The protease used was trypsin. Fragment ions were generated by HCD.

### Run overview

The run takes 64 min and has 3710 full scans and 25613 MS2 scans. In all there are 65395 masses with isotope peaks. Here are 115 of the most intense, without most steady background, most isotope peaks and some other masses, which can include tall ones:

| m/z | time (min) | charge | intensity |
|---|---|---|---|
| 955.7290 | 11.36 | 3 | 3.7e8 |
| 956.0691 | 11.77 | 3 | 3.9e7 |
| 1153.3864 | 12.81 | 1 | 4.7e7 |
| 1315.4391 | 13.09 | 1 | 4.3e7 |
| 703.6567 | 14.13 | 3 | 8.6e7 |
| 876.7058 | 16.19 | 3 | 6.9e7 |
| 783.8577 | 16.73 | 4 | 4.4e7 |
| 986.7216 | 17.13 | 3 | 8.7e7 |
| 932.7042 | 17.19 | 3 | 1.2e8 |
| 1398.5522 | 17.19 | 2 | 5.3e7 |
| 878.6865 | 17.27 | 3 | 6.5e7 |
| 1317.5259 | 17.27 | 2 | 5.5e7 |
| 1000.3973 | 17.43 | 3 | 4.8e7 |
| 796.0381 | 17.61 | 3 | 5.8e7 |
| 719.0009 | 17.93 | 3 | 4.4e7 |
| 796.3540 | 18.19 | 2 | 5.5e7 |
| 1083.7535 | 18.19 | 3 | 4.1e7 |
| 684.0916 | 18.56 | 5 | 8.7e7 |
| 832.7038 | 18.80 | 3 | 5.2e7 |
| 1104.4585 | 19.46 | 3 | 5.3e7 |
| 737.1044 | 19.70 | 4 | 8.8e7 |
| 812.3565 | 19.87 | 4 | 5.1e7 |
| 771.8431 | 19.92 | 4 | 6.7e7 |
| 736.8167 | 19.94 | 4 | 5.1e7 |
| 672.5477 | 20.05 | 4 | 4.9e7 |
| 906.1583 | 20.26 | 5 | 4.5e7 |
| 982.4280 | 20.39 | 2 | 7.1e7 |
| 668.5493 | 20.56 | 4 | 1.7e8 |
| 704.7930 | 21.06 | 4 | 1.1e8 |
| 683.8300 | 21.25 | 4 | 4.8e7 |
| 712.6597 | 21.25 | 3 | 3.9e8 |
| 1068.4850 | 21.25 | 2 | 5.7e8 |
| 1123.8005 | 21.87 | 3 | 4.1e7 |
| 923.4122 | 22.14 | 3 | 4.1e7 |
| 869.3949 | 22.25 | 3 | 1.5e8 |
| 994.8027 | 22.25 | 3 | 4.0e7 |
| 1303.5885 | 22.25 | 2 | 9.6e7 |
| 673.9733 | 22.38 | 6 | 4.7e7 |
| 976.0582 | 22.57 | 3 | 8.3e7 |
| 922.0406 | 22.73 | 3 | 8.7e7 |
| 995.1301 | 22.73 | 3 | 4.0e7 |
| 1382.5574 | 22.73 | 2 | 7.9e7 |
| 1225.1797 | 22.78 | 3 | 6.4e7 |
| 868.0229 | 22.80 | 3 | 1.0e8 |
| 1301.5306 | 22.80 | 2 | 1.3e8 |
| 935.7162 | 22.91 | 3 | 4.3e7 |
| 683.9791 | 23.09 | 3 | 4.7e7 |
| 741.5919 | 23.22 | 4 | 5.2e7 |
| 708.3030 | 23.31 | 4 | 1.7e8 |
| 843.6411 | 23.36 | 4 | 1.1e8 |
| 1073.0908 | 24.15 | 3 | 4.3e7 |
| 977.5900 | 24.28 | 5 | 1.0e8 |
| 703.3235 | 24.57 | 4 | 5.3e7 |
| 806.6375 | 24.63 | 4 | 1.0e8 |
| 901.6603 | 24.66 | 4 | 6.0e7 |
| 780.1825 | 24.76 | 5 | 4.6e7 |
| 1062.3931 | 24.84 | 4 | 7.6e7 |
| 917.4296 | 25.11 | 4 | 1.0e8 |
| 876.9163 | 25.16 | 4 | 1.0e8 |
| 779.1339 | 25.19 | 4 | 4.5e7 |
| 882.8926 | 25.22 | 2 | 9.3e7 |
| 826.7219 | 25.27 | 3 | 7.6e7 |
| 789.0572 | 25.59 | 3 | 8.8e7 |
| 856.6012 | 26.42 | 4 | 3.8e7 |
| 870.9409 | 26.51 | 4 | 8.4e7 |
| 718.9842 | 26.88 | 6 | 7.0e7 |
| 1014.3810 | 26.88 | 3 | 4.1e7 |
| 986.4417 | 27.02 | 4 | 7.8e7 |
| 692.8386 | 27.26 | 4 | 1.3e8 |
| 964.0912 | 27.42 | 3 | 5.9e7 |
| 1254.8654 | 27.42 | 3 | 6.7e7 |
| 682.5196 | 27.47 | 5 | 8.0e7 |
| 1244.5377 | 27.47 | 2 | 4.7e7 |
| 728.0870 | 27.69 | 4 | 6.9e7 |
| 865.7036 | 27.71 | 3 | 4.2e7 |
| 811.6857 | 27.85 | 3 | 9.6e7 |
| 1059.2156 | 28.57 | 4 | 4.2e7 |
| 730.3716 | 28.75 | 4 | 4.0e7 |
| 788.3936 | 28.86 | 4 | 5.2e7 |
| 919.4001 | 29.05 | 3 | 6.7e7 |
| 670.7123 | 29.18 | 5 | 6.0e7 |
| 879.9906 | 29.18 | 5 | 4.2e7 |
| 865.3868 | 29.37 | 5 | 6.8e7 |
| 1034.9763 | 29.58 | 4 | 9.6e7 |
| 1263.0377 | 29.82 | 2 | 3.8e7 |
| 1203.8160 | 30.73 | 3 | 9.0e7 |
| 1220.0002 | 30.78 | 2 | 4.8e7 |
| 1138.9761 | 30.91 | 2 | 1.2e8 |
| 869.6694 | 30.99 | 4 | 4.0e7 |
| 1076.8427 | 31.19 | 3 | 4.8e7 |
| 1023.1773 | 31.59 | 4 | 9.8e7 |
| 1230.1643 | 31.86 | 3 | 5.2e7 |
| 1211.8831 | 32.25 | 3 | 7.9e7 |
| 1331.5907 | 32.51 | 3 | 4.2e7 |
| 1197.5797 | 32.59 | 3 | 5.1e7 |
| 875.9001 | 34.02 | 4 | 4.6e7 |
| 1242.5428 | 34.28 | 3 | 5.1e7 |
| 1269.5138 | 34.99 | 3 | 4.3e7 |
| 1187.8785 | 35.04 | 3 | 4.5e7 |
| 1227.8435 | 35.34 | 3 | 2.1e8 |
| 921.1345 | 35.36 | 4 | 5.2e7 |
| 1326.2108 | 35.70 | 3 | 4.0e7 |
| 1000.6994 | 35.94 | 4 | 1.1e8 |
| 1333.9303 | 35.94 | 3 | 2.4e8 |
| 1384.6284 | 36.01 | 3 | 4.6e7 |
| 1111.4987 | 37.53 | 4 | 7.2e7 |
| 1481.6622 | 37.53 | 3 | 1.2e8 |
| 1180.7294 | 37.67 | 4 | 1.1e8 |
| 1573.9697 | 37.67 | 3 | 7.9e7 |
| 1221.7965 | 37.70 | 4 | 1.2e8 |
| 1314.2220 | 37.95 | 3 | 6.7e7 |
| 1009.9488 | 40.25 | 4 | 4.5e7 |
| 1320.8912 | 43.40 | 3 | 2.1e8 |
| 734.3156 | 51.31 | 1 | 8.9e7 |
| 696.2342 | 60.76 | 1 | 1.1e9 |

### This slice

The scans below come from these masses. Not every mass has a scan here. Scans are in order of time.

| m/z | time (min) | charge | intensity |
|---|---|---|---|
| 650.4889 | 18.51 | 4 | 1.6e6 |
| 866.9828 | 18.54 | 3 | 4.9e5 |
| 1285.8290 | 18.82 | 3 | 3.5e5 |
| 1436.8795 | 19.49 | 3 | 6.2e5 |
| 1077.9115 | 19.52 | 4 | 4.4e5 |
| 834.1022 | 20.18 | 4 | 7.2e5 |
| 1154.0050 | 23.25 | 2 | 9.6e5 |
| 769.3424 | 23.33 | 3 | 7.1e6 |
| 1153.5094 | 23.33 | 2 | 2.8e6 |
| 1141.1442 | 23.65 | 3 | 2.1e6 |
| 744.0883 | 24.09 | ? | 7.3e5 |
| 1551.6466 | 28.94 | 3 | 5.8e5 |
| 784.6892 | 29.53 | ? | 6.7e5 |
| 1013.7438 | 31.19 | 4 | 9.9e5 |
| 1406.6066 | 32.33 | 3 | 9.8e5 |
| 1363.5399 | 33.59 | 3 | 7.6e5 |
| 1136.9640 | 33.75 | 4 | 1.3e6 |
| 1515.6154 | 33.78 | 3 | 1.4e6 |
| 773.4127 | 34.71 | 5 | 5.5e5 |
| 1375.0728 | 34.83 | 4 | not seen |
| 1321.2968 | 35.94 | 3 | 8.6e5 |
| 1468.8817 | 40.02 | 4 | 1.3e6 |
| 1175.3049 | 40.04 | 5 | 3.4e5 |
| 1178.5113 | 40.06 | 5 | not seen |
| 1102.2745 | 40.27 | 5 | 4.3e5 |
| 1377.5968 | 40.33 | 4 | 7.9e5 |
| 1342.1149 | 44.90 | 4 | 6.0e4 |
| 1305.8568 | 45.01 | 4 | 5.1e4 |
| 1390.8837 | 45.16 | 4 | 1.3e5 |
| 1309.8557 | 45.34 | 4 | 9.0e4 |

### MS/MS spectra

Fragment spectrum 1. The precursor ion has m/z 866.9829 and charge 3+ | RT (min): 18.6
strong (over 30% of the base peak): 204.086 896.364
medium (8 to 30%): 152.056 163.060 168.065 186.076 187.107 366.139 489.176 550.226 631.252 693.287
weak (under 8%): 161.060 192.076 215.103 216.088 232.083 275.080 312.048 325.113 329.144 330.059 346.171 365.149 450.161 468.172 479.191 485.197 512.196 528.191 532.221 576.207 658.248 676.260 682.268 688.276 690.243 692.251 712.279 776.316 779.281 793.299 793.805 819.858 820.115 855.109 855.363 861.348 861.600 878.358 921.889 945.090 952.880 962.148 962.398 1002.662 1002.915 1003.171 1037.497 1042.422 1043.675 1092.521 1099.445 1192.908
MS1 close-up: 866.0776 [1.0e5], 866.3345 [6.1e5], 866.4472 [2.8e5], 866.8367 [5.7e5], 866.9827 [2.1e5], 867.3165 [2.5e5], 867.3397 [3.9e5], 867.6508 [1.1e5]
Proposed sequence: DVNC(+57.02)TC(+57.02)K plus an N-glycan near 1703 Da; its composition is open [0.90]
Explained peaks: 204.086 HexNAc oxonium; 896.364 Y0; 168.065 HexNAc-2H2O oxonium; 366.139 HexHexNAc oxonium; 186.076 HexNAc-H2O oxonium; 187.107 a2; 489.176 b4; 550.226 Y1^2; 528.191 Hex2HexNAc oxonium; 215.103 b2; 275.080 internal NC(+57.02); 1099.445 Y1; 682.268 y5; 329.144 b3

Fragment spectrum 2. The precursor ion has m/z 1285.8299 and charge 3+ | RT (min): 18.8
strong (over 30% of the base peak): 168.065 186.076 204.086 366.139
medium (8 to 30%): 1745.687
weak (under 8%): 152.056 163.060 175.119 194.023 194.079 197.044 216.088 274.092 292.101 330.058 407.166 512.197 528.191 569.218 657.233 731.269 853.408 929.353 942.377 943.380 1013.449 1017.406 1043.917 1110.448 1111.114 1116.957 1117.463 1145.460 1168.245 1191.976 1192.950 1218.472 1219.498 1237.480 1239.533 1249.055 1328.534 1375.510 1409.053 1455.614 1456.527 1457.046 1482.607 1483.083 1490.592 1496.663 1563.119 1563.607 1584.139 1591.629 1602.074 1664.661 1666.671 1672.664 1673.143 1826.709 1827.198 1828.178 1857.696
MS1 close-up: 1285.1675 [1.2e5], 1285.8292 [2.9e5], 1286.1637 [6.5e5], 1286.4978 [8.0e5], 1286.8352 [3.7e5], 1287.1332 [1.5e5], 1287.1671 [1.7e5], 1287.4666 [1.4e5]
Proposed sequence: GPNC(+57.02)SEPEC(+57.02)PGNC(+57.02)HLR plus an N-glycan near 1972 Da; its composition is open [0.90]
Explained peaks: 204.086 HexNAc oxonium; 366.139 HexHexNAc oxonium; 168.065 HexNAc-2H2O oxonium; 186.076 HexNAc-H2O oxonium; 1239.533 y10; 1043.917 Y1^2; 853.408 y7; 528.191 Hex2HexNAc oxonium; 1145.460 Y2^2; 512.197 HexHexNAcFuc oxonium; 942.377 Y0^2; 1218.472 Y2+Fuc^2; 1013.449 y8; 1117.463 Y1+Fuc^2 13C; 1455.614 y12; 1826.709 y15; 175.119 y1; 1116.957 Y1+Fuc^2

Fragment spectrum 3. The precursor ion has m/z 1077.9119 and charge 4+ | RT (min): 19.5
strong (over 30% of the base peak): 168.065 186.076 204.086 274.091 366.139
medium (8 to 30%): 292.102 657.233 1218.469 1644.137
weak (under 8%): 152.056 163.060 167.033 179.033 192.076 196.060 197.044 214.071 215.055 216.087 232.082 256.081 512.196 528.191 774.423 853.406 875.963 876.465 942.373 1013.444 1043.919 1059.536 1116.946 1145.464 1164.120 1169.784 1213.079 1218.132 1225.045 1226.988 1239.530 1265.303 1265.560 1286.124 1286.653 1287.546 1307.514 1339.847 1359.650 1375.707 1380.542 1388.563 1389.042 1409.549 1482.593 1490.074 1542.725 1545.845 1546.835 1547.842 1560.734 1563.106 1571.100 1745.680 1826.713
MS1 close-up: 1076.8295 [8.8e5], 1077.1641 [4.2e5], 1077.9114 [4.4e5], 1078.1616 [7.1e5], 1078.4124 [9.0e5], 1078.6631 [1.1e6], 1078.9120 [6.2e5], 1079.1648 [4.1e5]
Proposed sequence: GPN(+2424.87)C(+57.02)SEPEC(+57.02)PGNC(+57.02)HLR [0.90]
Explained peaks: 204.086 HexNAc oxonium; 366.139 HexHexNAc oxonium; 168.065 HexNAc-2H2O oxonium; 274.091 NeuAc-H2O oxonium; 186.076 HexNAc-H2O oxonium; 292.102 NeuAc oxonium; 1218.469 Y2+Fuc^2; 657.233 HexHexNAcNeuAc oxonium; 1239.530 y10; 512.196 HexHexNAcFuc oxonium; 1043.919 Y1^2; 528.191 Hex2HexNAc oxonium; 1826.713 y15; 1307.514 Y4^2; 853.406 y7; 1116.946 Y1+Fuc^2; 942.373 Y0^2; 1388.563 Y5^2; 1013.444 y8; 1145.464 Y2^2

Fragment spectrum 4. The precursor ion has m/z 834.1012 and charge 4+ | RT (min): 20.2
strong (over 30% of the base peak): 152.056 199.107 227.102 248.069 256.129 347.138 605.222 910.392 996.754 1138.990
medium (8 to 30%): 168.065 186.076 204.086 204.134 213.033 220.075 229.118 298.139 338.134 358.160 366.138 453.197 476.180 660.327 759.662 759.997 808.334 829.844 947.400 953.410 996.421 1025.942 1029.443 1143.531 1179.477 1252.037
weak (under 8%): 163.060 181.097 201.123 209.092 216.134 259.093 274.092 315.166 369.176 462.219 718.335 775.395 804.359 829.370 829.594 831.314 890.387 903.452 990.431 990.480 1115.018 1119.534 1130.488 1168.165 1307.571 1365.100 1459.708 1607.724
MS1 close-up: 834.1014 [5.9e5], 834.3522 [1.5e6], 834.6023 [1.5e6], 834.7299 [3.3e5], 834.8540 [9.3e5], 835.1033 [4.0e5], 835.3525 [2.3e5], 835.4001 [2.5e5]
Proposed sequence: SC(+57.02)VEEPEPEPEAAEGDGDKKGNAEGSSDEEGK [0.99]
Explained peaks: 910.392 y27^3; 227.102 internal EP; 248.069 b2; 199.107 internal EP-28; 996.754 y29^3 13C; 605.222 b5; 1138.990 y23^2; 347.138 b3; 759.997 y23^3 13C; 1252.037 y25^2; 476.180 b4; 996.421 y29^3; 759.662 y23^3; 1029.443 y30^3; 204.134 y2; 953.410 y28^3; 298.139 internal PEA; 453.197 internal EPEP; 229.118 internal VE; 220.075 a2; 829.844 parent-17^4; 808.334 y8; 1179.477 y12; 1025.942 y21^2; 358.160 internal VEE; 259.093 internal EE; 718.335 y14^2; 804.359 y16^2; 829.594 parent-18^4; 209.092 internal EP-18; 462.219 y4; 990.431 y20^2; 201.123 internal VE-28; 890.387 y18^2; 315.166 y3-18; 831.314 b7; 1307.571 y13; 369.176 internal PEAA; 1607.724 y16

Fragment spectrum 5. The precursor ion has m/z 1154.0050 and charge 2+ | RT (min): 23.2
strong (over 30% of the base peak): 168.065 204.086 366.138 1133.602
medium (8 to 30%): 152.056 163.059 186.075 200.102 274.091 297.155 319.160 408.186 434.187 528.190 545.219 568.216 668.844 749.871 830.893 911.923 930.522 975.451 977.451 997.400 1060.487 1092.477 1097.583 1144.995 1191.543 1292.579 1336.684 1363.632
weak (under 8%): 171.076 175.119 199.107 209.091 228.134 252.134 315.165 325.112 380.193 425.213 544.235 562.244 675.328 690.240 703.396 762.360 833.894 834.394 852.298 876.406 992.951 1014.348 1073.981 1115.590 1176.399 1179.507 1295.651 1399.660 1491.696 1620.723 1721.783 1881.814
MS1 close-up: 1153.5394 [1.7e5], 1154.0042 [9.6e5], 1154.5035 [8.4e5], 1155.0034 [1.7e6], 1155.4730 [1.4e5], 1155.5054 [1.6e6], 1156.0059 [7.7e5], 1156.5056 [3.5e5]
Proposed sequence: EPAQC(+57.02)TEQATVDTNSLQN(+0.98)GDK [0.99]
Explained peaks: 1092.477 y10; 434.187 y4; 297.155 internal PAQ; 1292.579 y12; 408.186 b4-18; 319.160 y3; 1363.632 y13; 997.400 b9-18; 1144.995 parent-18^2; 1191.543 y11; 977.451 y9; 568.216 b5-18; 545.219 y5-17; 562.244 y5; 544.235 y5-18; 762.360 y7; 209.091 b2-18; 1721.783 y16; 1620.723 y15; 1491.696 y14; 675.328 y6; 876.406 y8; 199.107 a2; 1881.814 y17; 315.165 internal NSL

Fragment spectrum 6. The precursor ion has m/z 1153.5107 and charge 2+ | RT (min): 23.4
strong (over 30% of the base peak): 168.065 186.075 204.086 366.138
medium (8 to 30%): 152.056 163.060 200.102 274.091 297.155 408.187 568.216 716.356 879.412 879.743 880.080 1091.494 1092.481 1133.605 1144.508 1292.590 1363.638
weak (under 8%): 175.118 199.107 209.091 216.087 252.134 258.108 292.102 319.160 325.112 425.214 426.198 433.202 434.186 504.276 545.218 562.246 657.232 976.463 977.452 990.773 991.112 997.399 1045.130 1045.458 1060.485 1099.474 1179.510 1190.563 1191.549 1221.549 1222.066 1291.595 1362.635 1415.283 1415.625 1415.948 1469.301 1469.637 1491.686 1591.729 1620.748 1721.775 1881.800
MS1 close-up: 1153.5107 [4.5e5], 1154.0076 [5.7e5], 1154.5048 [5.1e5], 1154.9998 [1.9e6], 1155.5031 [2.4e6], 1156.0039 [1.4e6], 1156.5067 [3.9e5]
Compared with scan 5, the neutral mass is about 0.99 Da lighter. Recurring here: that scan's y3. Moved by the same mass: that scan's y4 to 433.202, y9 to 976.463, y10 to 1091.494, y11 to 1190.563, y12 to 1291.595.
Proposed sequence: EPAQC(+57.02)TEQATVDTNSLQNGDK [0.90]
Explained peaks: 408.187 b4-18; 1091.494 y10; 568.216 b5-18; 1144.508 parent-18^2; 319.160 y3; 997.399 b9-18; 209.091 b2-18; 1291.595 y12; 1362.635 y13; 433.202 y4; 976.463 y9; 199.107 a2; 1190.563 y11; 426.198 b4

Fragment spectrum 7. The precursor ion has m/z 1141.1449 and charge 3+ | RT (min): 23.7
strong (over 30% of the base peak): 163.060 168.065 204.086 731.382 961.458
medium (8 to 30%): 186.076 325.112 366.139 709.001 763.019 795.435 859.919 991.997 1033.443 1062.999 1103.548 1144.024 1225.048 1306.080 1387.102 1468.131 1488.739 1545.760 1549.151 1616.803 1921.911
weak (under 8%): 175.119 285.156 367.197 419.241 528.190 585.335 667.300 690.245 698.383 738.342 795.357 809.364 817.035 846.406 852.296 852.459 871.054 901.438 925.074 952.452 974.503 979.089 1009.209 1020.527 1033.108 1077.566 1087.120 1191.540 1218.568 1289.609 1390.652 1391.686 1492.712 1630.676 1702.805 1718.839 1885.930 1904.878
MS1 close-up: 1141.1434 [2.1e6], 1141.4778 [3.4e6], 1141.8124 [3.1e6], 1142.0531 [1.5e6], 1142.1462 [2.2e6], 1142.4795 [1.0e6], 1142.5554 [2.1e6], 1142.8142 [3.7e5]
Proposed sequence: IN(+1702.58)TTADEKDPTNPFR [0.90]
Explained peaks: 961.458 Y1^2; 204.086 HexNAc oxonium; 731.382 y6; 168.065 HexNAc-2H2O oxonium; 1062.999 Y2^2; 366.139 HexHexNAc oxonium; 186.076 HexNAc-H2O oxonium; 1144.024 Y3^2; 1921.911 Y1; 1225.048 Y4^2; 1306.080 Y5^2; 859.919 Y0^2; 709.001 Y2^3; 763.019 Y3^3; 1103.548 y9; 817.035 Y4^3; 528.190 Hex2HexNAc oxonium; 846.406 y7; 1718.839 Y0; 419.241 y3; 871.054 Y5^3; 175.119 y1; 1390.652 y12; 974.503 y8; 1289.609 y11; 1218.568 y10

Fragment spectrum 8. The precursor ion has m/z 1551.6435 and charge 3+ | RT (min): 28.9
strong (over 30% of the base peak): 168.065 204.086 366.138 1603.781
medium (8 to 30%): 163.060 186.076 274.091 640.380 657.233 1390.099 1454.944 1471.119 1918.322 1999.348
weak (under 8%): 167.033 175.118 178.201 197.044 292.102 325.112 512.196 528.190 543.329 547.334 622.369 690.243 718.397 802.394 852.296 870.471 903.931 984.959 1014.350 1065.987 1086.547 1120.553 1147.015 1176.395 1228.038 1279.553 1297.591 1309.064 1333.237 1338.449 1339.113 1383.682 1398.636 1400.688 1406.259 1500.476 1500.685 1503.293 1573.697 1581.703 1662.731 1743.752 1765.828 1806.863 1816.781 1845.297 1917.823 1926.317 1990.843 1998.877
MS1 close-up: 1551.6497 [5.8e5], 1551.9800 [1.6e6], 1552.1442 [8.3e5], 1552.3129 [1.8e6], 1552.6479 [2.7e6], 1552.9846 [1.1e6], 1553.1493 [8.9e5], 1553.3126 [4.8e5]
Proposed sequence: unknown

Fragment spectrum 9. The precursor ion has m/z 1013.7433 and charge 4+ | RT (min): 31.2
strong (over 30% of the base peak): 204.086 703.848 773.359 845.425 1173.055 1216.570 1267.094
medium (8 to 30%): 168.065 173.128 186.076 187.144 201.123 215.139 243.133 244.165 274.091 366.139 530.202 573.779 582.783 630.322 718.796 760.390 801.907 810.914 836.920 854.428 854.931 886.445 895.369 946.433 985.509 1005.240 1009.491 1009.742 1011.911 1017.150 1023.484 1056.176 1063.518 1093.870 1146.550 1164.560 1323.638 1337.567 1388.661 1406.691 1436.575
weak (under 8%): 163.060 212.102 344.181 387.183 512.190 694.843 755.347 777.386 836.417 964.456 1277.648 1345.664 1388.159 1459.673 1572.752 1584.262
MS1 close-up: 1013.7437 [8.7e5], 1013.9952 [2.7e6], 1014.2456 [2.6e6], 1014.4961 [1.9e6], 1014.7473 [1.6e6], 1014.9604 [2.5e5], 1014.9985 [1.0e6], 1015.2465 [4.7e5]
Proposed sequence: VTPDHVQNTATLEITSPTTESPHSYTSTAVIPNC(+57.02)GTPK [0.90]
Explained peaks: 773.359 y7; 1173.055 y22^2; 703.848 b13^2; 1267.094 y24^2; 1216.570 y23^2; 845.425 b16-18^2; 810.914 b15^2; 573.779 b11-18^2; 886.445 y8; 244.165 y2; 760.390 b14^2; 985.509 y9; 1164.560 b11; 854.931 b16^2 13C; 1406.691 b13; 1056.176 b30^3; 201.123 b2; 173.128 a2; 1323.638 y25^2; 215.139 internal TL; 1388.661 y26^2 13C; 630.322 b12-18^2; 1146.550 b11-18; 801.907 b15-18^2; 854.428 b16^2; 1023.484 y19^2; 1063.518 b10; 243.133 internal LE; 530.202 internal PNC(+57.02)GT; 582.783 b11^2; 1009.742 parent-17^4 13C; 187.144 internal TL-28; 1093.870 b31^3; 1009.491 parent-17^4; 387.183 y7^2; 344.181 internal TLE; 1572.752 y30-17^2; 212.102 internal PN; 1388.159 y26^2; 777.386 b7; 1345.664 y13; 1277.648 b12; 755.347 y7-18; 694.843 b13-18^2

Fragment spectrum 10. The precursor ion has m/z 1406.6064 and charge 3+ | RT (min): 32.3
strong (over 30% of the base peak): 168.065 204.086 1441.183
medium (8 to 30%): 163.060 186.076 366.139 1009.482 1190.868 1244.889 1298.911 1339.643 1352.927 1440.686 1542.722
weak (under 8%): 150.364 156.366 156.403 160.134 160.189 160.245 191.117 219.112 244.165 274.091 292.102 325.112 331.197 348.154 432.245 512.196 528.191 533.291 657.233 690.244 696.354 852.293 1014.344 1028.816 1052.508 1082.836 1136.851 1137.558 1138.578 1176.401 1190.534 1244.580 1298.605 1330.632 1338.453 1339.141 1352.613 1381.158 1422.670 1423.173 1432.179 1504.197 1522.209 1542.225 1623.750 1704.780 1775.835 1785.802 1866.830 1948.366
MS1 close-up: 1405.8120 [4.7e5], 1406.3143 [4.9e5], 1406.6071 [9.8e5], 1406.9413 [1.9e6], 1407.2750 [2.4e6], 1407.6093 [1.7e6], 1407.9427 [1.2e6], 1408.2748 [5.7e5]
Proposed sequence: FAEINGSALC(+57.02)SYNLKPSEYTTSPK carrying about 1541 Da of N-glycan of unsettled composition [0.90]
Explained peaks: 204.086 HexNAc oxonium; 168.065 HexNAc-2H2O oxonium; 366.139 HexHexNAc oxonium; 1440.686 Y1^2; 186.076 HexNAc-H2O oxonium; 1009.482 y9; 1339.643 Y0^2 13C; 1542.722 Y2^2 13C; 1339.141 Y0^2; 348.154 b3; 244.165 y2; 219.112 b2; 528.191 Hex2HexNAc oxonium; 191.117 a2; 331.197 y3; 533.291 y5; 1542.225 Y2^2; 1190.534 Y5^3; 432.245 y4; 696.354 y6

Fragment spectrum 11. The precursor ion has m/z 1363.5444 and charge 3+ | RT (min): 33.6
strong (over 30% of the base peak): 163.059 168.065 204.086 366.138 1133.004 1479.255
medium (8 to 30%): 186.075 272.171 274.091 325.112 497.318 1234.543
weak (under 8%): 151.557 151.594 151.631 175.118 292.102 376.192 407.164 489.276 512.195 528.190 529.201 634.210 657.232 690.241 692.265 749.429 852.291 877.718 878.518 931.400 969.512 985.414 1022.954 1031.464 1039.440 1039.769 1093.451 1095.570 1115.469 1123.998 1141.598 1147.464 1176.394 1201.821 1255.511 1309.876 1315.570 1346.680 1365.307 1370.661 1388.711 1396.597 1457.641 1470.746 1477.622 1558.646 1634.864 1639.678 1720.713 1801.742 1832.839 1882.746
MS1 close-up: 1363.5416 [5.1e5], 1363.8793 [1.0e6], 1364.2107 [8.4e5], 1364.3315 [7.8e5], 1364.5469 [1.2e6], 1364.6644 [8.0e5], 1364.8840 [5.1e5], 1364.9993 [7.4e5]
Proposed sequence: EDFHYNDTAGYFIIGGSR, glycosylated (about 2027 Da of glycan, composition uncertain) [0.90]
Explained peaks: 204.086 HexNAc oxonium; 1133.004 Y1^2; 366.138 HexHexNAc oxonium; 168.065 HexNAc-2H2O oxonium; 186.075 HexNAc-H2O oxonium; 1234.543 Y2^2; 1315.570 Y3^2; 1396.597 Y4^2; 376.192 y4; 528.190 Hex2HexNAc oxonium; 1031.464 Y0^2; 529.201 b4; 1141.598 y11; 1477.622 Y5^2; 175.118 y1; 969.512 y9; 931.400 Y4^3; 489.276 y5; 985.414 Y5^3; 692.265 b5; 749.429 y7; 1370.661 y13

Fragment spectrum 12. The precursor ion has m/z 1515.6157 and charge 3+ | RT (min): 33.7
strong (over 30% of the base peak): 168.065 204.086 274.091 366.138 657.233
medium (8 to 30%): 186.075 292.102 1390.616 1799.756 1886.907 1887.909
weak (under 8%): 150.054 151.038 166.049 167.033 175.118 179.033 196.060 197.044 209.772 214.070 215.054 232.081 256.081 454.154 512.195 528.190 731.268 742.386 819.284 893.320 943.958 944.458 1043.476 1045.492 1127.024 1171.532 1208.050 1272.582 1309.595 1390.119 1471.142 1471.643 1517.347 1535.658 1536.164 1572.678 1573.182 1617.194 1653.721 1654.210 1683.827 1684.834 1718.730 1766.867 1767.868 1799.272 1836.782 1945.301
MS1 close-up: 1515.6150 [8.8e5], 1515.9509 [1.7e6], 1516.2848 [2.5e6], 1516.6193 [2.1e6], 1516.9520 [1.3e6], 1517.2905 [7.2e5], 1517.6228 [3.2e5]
Proposed sequence: LANLTQGEDQYYLR with an N-glycan of about 2861 Da, composition not settled [0.90]
Explained peaks: 204.086 HexNAc oxonium; 366.138 HexHexNAc oxonium; 274.091 NeuAc-H2O oxonium; 168.065 HexNAc-2H2O oxonium; 657.233 HexHexNAcNeuAc oxonium; 292.102 NeuAc oxonium; 1887.909 Y1 13C; 186.075 HexNAc-H2O oxonium; 1886.907 Y1; 944.458 Y1^2 13C; 742.386 y5; 528.190 Hex2HexNAc oxonium; 943.958 Y1^2; 1684.834 Y0 13C; 175.118 y1; 1272.582 y10; 1683.827 Y0; 1043.476 y8; 1045.492 Y2^2; 1171.532 y9

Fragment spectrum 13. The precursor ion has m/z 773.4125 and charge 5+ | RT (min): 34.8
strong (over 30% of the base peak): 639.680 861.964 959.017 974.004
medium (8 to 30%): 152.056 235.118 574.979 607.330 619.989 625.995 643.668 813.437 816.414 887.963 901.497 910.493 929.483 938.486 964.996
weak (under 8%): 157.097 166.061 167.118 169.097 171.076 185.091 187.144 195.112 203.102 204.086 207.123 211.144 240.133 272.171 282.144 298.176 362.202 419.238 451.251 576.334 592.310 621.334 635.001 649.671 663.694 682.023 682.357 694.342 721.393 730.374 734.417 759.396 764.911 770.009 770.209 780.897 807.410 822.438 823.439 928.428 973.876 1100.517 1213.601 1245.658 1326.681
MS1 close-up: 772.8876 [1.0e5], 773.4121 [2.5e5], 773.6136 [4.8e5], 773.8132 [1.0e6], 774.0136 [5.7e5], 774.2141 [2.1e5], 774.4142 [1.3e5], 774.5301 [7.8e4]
Proposed sequence: TTIPHALLTWRPNSGETAPPPPSPVSEKPLDTISQK [0.90]
Explained peaks: 639.680 y18^3; 974.004 b18^2; 959.017 y18^2; 861.964 y16^2; 910.493 y17^2; 938.486 b17^2; 901.497 y8; 929.483 b17-18^2; 235.118 internal PH; 887.963 b16^2; 607.330 y17^3; 964.996 b18-18^2; 574.979 y16^3; 625.995 b17^3; 813.437 y15^2; 649.671 b18^3; 185.091 b2-18; 362.202 y3; 203.102 b2; 167.118 internal PP-28; 770.209 parent-17^5 13C; 207.123 internal PH-28; 298.176 b3-18; 195.112 internal PP; 682.357 b19^3 13C; 576.334 y5; 770.009 parent-17^5; 823.439 b15^2; 282.144 internal PPS; 721.393 y13^2; 764.911 y14^2; 1245.658 y11; 419.238 internal IPHA; 451.251 y8^2; 592.310 b16^3; 682.023 b19^3; 169.097 internal AP; 734.417 b7; 211.144 internal IP; 621.334 b6

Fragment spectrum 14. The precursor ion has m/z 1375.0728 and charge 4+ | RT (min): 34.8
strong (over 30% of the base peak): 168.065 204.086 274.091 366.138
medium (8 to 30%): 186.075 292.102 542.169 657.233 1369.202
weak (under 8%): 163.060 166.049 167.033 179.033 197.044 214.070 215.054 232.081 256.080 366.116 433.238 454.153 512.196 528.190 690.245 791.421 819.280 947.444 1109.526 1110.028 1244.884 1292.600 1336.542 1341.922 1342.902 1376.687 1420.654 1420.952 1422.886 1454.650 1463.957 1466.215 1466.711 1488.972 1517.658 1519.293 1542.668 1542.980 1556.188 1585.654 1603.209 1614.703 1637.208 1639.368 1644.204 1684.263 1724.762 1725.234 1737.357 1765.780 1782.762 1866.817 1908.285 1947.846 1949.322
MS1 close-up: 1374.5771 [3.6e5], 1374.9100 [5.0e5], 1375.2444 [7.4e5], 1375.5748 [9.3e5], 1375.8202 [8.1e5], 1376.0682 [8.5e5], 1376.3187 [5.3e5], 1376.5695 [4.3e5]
Proposed sequence: none found

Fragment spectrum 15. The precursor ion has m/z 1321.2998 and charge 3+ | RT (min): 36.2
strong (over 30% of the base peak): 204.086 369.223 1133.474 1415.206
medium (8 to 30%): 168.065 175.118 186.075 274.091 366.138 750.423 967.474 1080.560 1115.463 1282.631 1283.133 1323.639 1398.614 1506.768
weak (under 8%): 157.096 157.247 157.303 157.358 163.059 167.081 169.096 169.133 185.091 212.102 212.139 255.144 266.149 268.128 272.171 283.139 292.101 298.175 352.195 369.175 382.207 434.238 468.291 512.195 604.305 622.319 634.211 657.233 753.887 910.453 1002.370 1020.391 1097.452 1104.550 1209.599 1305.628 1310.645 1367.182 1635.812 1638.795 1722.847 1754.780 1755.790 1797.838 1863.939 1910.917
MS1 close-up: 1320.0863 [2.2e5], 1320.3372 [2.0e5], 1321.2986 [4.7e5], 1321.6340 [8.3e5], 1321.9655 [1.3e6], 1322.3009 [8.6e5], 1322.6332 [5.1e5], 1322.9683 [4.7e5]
Proposed sequence: GVDSDC(+57.02)PSTTLPPAPATSPSISTSEPVTELGC(+57.02)PNAVPPR [0.99]
Explained peaks: 369.223 y3; 1415.206 y28^2; 1133.474 b11; 1506.768 y14; 1115.463 b11-18; 1283.133 y25^2 13C; 750.423 y7; 967.474 y9; 175.118 y1; 1398.614 b14; 1282.631 y25^2; 1080.560 y10; 1310.645 y12; 1910.917 y18; 352.195 y3-17; 910.453 y8; 266.149 internal PPA; 753.887 y14^2; 1104.550 y21^2; 283.139 internal PNA; 1209.599 y11; 468.291 y4; 185.091 internal PS; 1722.847 y16; 634.211 b6; 1020.391 b10; 382.207 internal PNAV; 434.238 internal PPAPA; 169.096 internal PA; 1635.812 y15; 1755.790 b18 13C; 298.175 internal PSI; 272.171 y2; 1754.780 b18; 167.081 internal PS-18; 157.096 b2; 212.102 internal PN; 255.144 y2-17

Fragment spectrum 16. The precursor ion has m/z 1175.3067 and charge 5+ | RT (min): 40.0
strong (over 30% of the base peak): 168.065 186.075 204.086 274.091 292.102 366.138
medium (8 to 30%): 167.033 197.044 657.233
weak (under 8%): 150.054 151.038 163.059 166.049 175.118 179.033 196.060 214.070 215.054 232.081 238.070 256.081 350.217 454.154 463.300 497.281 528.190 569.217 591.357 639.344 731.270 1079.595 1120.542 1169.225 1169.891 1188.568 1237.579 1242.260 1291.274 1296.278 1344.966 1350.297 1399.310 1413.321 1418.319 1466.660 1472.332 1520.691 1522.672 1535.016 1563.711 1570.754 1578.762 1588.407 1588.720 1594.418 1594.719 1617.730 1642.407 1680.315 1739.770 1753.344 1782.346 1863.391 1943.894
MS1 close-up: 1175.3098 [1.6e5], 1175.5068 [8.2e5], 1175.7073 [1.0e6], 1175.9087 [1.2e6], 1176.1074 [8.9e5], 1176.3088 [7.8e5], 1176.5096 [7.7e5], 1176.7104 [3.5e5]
Proposed sequence: VIHLQFNNIASITDDTFC(+57.02)KAN(+2715.96)DTSYIR [0.90]
Explained peaks: 204.086 HexNAc oxonium; 274.091 NeuAc-H2O oxonium; 366.138 HexHexNAc oxonium; 168.065 HexNAc-2H2O oxonium; 292.102 NeuAc oxonium; 186.075 HexNAc-H2O oxonium; 657.233 HexHexNAcNeuAc oxonium; 1680.315 Y1^2; 350.217 b3; 528.190 Hex2HexNAc oxonium; 639.344 y5; 1120.542 Y1^3; 1753.344 Y1+Fuc^2; 1169.225 Y1+Fuc^3; 1296.278 Y4^3; 1943.894 Y4^2; 175.118 y1; 1079.595 b9; 591.357 b5; 1350.297 Y5^3; 463.300 b4; 1578.762 Y0^2; 1242.260 Y3^3

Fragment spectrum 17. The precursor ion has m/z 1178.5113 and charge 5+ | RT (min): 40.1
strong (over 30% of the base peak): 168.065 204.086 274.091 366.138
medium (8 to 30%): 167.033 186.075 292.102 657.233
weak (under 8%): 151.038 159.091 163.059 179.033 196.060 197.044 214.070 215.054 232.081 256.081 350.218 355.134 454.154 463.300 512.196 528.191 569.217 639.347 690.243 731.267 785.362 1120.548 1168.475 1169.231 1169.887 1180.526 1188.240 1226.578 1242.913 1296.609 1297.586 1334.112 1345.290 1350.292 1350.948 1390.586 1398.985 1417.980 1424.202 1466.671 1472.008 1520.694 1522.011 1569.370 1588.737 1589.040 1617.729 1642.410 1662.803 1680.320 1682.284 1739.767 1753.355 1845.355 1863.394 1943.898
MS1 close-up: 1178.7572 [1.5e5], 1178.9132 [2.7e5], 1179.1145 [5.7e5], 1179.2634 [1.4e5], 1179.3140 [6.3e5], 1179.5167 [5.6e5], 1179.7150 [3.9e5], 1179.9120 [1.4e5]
Proposed sequence: unidentified

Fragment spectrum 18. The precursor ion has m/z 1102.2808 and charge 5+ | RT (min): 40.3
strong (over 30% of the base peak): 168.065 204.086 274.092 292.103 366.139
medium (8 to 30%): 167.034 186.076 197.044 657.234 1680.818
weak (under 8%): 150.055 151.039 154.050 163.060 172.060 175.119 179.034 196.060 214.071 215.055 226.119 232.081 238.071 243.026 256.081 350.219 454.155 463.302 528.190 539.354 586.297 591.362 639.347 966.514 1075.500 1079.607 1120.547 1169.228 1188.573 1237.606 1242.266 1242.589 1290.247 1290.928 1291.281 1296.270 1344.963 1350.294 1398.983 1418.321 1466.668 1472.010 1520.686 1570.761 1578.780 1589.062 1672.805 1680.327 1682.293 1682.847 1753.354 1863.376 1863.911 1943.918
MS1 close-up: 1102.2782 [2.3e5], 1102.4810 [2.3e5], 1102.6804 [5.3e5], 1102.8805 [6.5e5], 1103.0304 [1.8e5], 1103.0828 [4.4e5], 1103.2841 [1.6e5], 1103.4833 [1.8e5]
Proposed sequence: VIHLQFNNIASITDDTFC(+57.02)KAN(+2350.83)DTSYIR [0.90]
Explained peaks: 274.092 NeuAc-H2O oxonium; 204.086 HexNAc oxonium; 366.139 HexHexNAc oxonium; 168.065 HexNAc-2H2O oxonium; 292.103 NeuAc oxonium; 657.234 HexHexNAcNeuAc oxonium; 186.076 HexNAc-H2O oxonium; 1680.818 Y1^2 13C; 350.219 b3; 1120.547 Y1^3; 528.190 Hex2HexNAc oxonium; 1680.327 Y1^2; 1169.228 Y1+Fuc^3; 1296.270 Y4^3; 639.347 y5; 175.119 y1; 966.514 b8; 1753.354 Y1+Fuc^2; 591.362 b5; 1943.918 Y4^2; 1079.607 b9; 1350.294 Y5^3; 463.302 b4; 1578.780 Y0^2; 1242.266 Y3^3

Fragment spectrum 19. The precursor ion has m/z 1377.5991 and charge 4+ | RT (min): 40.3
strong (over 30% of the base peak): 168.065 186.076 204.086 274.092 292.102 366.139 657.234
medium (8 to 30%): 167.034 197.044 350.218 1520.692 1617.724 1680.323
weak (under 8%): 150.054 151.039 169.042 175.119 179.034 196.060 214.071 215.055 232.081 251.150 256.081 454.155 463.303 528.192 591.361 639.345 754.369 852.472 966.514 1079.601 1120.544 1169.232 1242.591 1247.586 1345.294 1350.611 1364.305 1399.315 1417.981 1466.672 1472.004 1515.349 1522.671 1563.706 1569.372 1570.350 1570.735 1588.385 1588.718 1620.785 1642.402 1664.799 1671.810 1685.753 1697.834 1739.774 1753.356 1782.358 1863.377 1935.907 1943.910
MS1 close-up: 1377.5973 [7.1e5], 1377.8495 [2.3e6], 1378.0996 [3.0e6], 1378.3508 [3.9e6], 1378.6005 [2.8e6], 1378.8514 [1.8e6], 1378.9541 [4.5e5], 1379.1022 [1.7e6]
Proposed sequence: VIHLQFNNIASITDDTFC(+57.02)KAN(+2350.83)DTSYIR [0.90]
Explained peaks: 204.086 HexNAc oxonium; 274.092 NeuAc-H2O oxonium; 366.139 HexHexNAc oxonium; 168.065 HexNAc-2H2O oxonium; 292.102 NeuAc oxonium; 657.234 HexHexNAcNeuAc oxonium; 186.076 HexNAc-H2O oxonium; 350.218 b3; 1680.323 Y1^2; 639.345 y5; 528.192 Hex2HexNAc oxonium; 1943.910 Y4^2; 1120.544 Y1^3; 1753.356 Y1+Fuc^2; 463.303 b4; 1169.232 Y1+Fuc^3; 591.361 b5; 175.119 y1; 1079.601 b9; 966.514 b8; 251.150 internal IH; 754.369 y6; 852.472 b7

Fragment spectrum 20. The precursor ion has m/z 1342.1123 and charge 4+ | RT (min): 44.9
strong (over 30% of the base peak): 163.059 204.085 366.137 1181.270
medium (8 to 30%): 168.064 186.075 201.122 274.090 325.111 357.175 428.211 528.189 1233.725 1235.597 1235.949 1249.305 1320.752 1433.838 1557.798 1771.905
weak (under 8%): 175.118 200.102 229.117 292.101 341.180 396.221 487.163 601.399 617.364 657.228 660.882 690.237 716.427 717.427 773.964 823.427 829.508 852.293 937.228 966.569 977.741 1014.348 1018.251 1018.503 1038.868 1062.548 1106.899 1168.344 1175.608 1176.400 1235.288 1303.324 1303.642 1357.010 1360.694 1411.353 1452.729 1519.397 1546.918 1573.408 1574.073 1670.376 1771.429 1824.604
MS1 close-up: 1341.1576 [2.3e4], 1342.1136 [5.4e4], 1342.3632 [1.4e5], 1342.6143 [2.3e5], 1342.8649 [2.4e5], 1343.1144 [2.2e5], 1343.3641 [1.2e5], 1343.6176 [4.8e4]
Proposed sequence: DLQAPLGQSFSC(+57.02)SNSSIILSPAVHLDLLSLR plus an N-glycan near 2027 Da; its composition is open [0.90]
Explained peaks: 204.085 HexNAc oxonium; 1181.270 Y1^3; 366.137 HexHexNAc oxonium; 168.064 HexNAc-2H2O oxonium; 186.075 HexNAc-H2O oxonium; 357.175 b3; 1233.725 y11; 428.211 b4; 1320.752 y12; 201.122 a2; 528.189 Hex2HexNAc oxonium; 1433.838 y13; 1303.642 b25-17^2; 966.569 y8; 601.399 y5; 617.364 y11^2; 660.882 y12^2; 773.964 y14^2; 1546.918 y14; 229.117 b2; 1357.010 Y4^3; 396.221 internal PLGQ; 717.427 y13^2; 175.118 y1; 829.508 y7; 823.427 b8; 716.427 y6; 200.102 internal QA

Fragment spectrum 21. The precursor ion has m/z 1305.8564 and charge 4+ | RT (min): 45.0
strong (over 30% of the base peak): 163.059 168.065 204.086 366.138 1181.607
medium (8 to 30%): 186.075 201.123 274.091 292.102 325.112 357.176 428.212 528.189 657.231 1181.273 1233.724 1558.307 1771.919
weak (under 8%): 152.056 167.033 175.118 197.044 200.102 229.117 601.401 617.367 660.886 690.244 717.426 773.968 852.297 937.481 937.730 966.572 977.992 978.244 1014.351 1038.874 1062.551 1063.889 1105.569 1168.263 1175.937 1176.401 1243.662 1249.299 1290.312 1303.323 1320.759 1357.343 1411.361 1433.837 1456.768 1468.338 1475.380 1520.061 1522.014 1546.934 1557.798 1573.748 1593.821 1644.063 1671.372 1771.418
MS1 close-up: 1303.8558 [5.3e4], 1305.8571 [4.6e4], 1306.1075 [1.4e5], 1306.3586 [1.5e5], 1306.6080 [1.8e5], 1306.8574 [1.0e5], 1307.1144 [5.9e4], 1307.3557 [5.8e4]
Proposed sequence: unknown

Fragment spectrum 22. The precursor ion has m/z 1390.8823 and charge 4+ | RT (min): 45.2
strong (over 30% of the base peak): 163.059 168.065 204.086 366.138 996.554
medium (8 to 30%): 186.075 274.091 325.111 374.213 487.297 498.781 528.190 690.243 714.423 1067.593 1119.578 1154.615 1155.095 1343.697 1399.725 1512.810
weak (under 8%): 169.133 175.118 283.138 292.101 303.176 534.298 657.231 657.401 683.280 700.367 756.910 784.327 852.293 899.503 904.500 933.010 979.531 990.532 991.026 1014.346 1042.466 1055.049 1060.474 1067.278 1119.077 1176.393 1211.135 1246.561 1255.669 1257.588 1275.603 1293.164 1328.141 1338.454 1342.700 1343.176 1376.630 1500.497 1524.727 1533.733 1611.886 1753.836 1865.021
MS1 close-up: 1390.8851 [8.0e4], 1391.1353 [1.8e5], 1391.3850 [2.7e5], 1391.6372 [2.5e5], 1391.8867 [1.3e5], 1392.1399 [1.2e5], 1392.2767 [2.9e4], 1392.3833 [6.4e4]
Proposed sequence: unassigned

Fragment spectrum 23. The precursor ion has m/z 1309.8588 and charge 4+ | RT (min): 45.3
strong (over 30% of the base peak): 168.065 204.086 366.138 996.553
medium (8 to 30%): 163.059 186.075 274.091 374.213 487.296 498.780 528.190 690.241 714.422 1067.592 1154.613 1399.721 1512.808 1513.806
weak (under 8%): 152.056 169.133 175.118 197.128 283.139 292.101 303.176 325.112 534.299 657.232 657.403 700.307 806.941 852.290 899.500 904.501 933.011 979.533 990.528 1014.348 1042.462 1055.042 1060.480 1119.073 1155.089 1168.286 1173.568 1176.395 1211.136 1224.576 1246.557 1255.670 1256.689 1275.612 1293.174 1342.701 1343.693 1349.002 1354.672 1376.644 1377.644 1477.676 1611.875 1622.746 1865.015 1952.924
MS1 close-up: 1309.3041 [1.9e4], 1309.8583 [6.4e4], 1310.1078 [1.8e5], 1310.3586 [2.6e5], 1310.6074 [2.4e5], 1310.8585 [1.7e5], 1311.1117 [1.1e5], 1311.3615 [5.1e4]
Proposed sequence: no reliable match

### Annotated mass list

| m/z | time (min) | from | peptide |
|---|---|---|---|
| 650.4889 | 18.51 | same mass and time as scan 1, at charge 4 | DVNC(+57.02)TC(+57.02)K with an N-glycan of about 1703 Da, composition not settled |
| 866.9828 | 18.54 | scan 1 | DVNC(+57.02)TC(+57.02)K, glycosylated (about 1703 Da of glycan, composition uncertain) |
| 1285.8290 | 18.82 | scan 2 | GPNC(+57.02)SEPEC(+57.02)PGNC(+57.02)HLR plus an N-glycan near 1972 Da; its composition is open |
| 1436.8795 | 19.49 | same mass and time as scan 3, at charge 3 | GPN(+2424.87)C(+57.02)SEPEC(+57.02)PGNC(+57.02)HLR |
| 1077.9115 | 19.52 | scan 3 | GPN(+2424.87)C(+57.02)SEPEC(+57.02)PGNC(+57.02)HLR |
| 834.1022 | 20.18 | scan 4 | SC(+57.02)VEEPEPEPEAAEGDGDKKGNAEGSSDEEGK |
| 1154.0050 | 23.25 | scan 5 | EPAQC(+57.02)TEQATVDTNSLQN(+0.98)GDK |
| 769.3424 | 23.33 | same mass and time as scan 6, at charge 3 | EPAQC(+57.02)TEQATVDTNSLQNGDK |
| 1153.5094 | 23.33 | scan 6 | EPAQC(+57.02)TEQATVDTNSLQNGDK |
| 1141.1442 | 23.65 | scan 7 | IN(+1702.58)TTADEKDPTNPFR |
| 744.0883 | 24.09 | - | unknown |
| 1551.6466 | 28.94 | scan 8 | unknown |
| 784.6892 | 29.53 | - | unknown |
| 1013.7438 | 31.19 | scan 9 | VTPDHVQNTATLEITSPTTESPHSYTSTAVIPNC(+57.02)GTPK |
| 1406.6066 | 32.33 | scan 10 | FAEINGSALC(+57.02)SYNLKPSEYTTSPK with an N-glycan of about 1541 Da, composition not settled |
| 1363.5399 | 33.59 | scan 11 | EDFHYNDTAGYFIIGGSR plus an N-glycan near 2027 Da; its composition is open |
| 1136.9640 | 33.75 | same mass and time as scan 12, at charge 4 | LANLTQGEDQYYLR, glycosylated (about 2861 Da of glycan, composition uncertain) |
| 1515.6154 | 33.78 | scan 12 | LANLTQGEDQYYLR with an N-glycan of about 2861 Da, composition not settled |
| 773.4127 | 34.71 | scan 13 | TTIPHALLTWRPNSGETAPPPPSPVSEKPLDTISQK |
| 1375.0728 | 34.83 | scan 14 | unknown |
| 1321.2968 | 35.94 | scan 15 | GVDSDC(+57.02)PSTTLPPAPATSPSISTSEPVTELGC(+57.02)PNAVPPR |
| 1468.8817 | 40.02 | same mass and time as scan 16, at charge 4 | VIHLQFNNIASITDDTFC(+57.02)KAN(+2715.96)DTSYIR |
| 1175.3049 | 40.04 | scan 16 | VIHLQFNNIASITDDTFC(+57.02)KAN(+2715.96)DTSYIR |
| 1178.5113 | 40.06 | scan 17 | unknown |
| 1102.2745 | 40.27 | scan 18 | VIHLQFNNIASITDDTFC(+57.02)KAN(+2350.83)DTSYIR |
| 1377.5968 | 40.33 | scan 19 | VIHLQFNNIASITDDTFC(+57.02)KAN(+2350.83)DTSYIR |
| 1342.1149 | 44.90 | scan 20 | DLQAPLGQSFSC(+57.02)SNSSIILSPAVHLDLLSLR, glycosylated (about 2027 Da of glycan, composition uncertain) |
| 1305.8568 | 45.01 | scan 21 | unknown |
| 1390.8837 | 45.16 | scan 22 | unknown |
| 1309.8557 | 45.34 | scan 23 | unknown |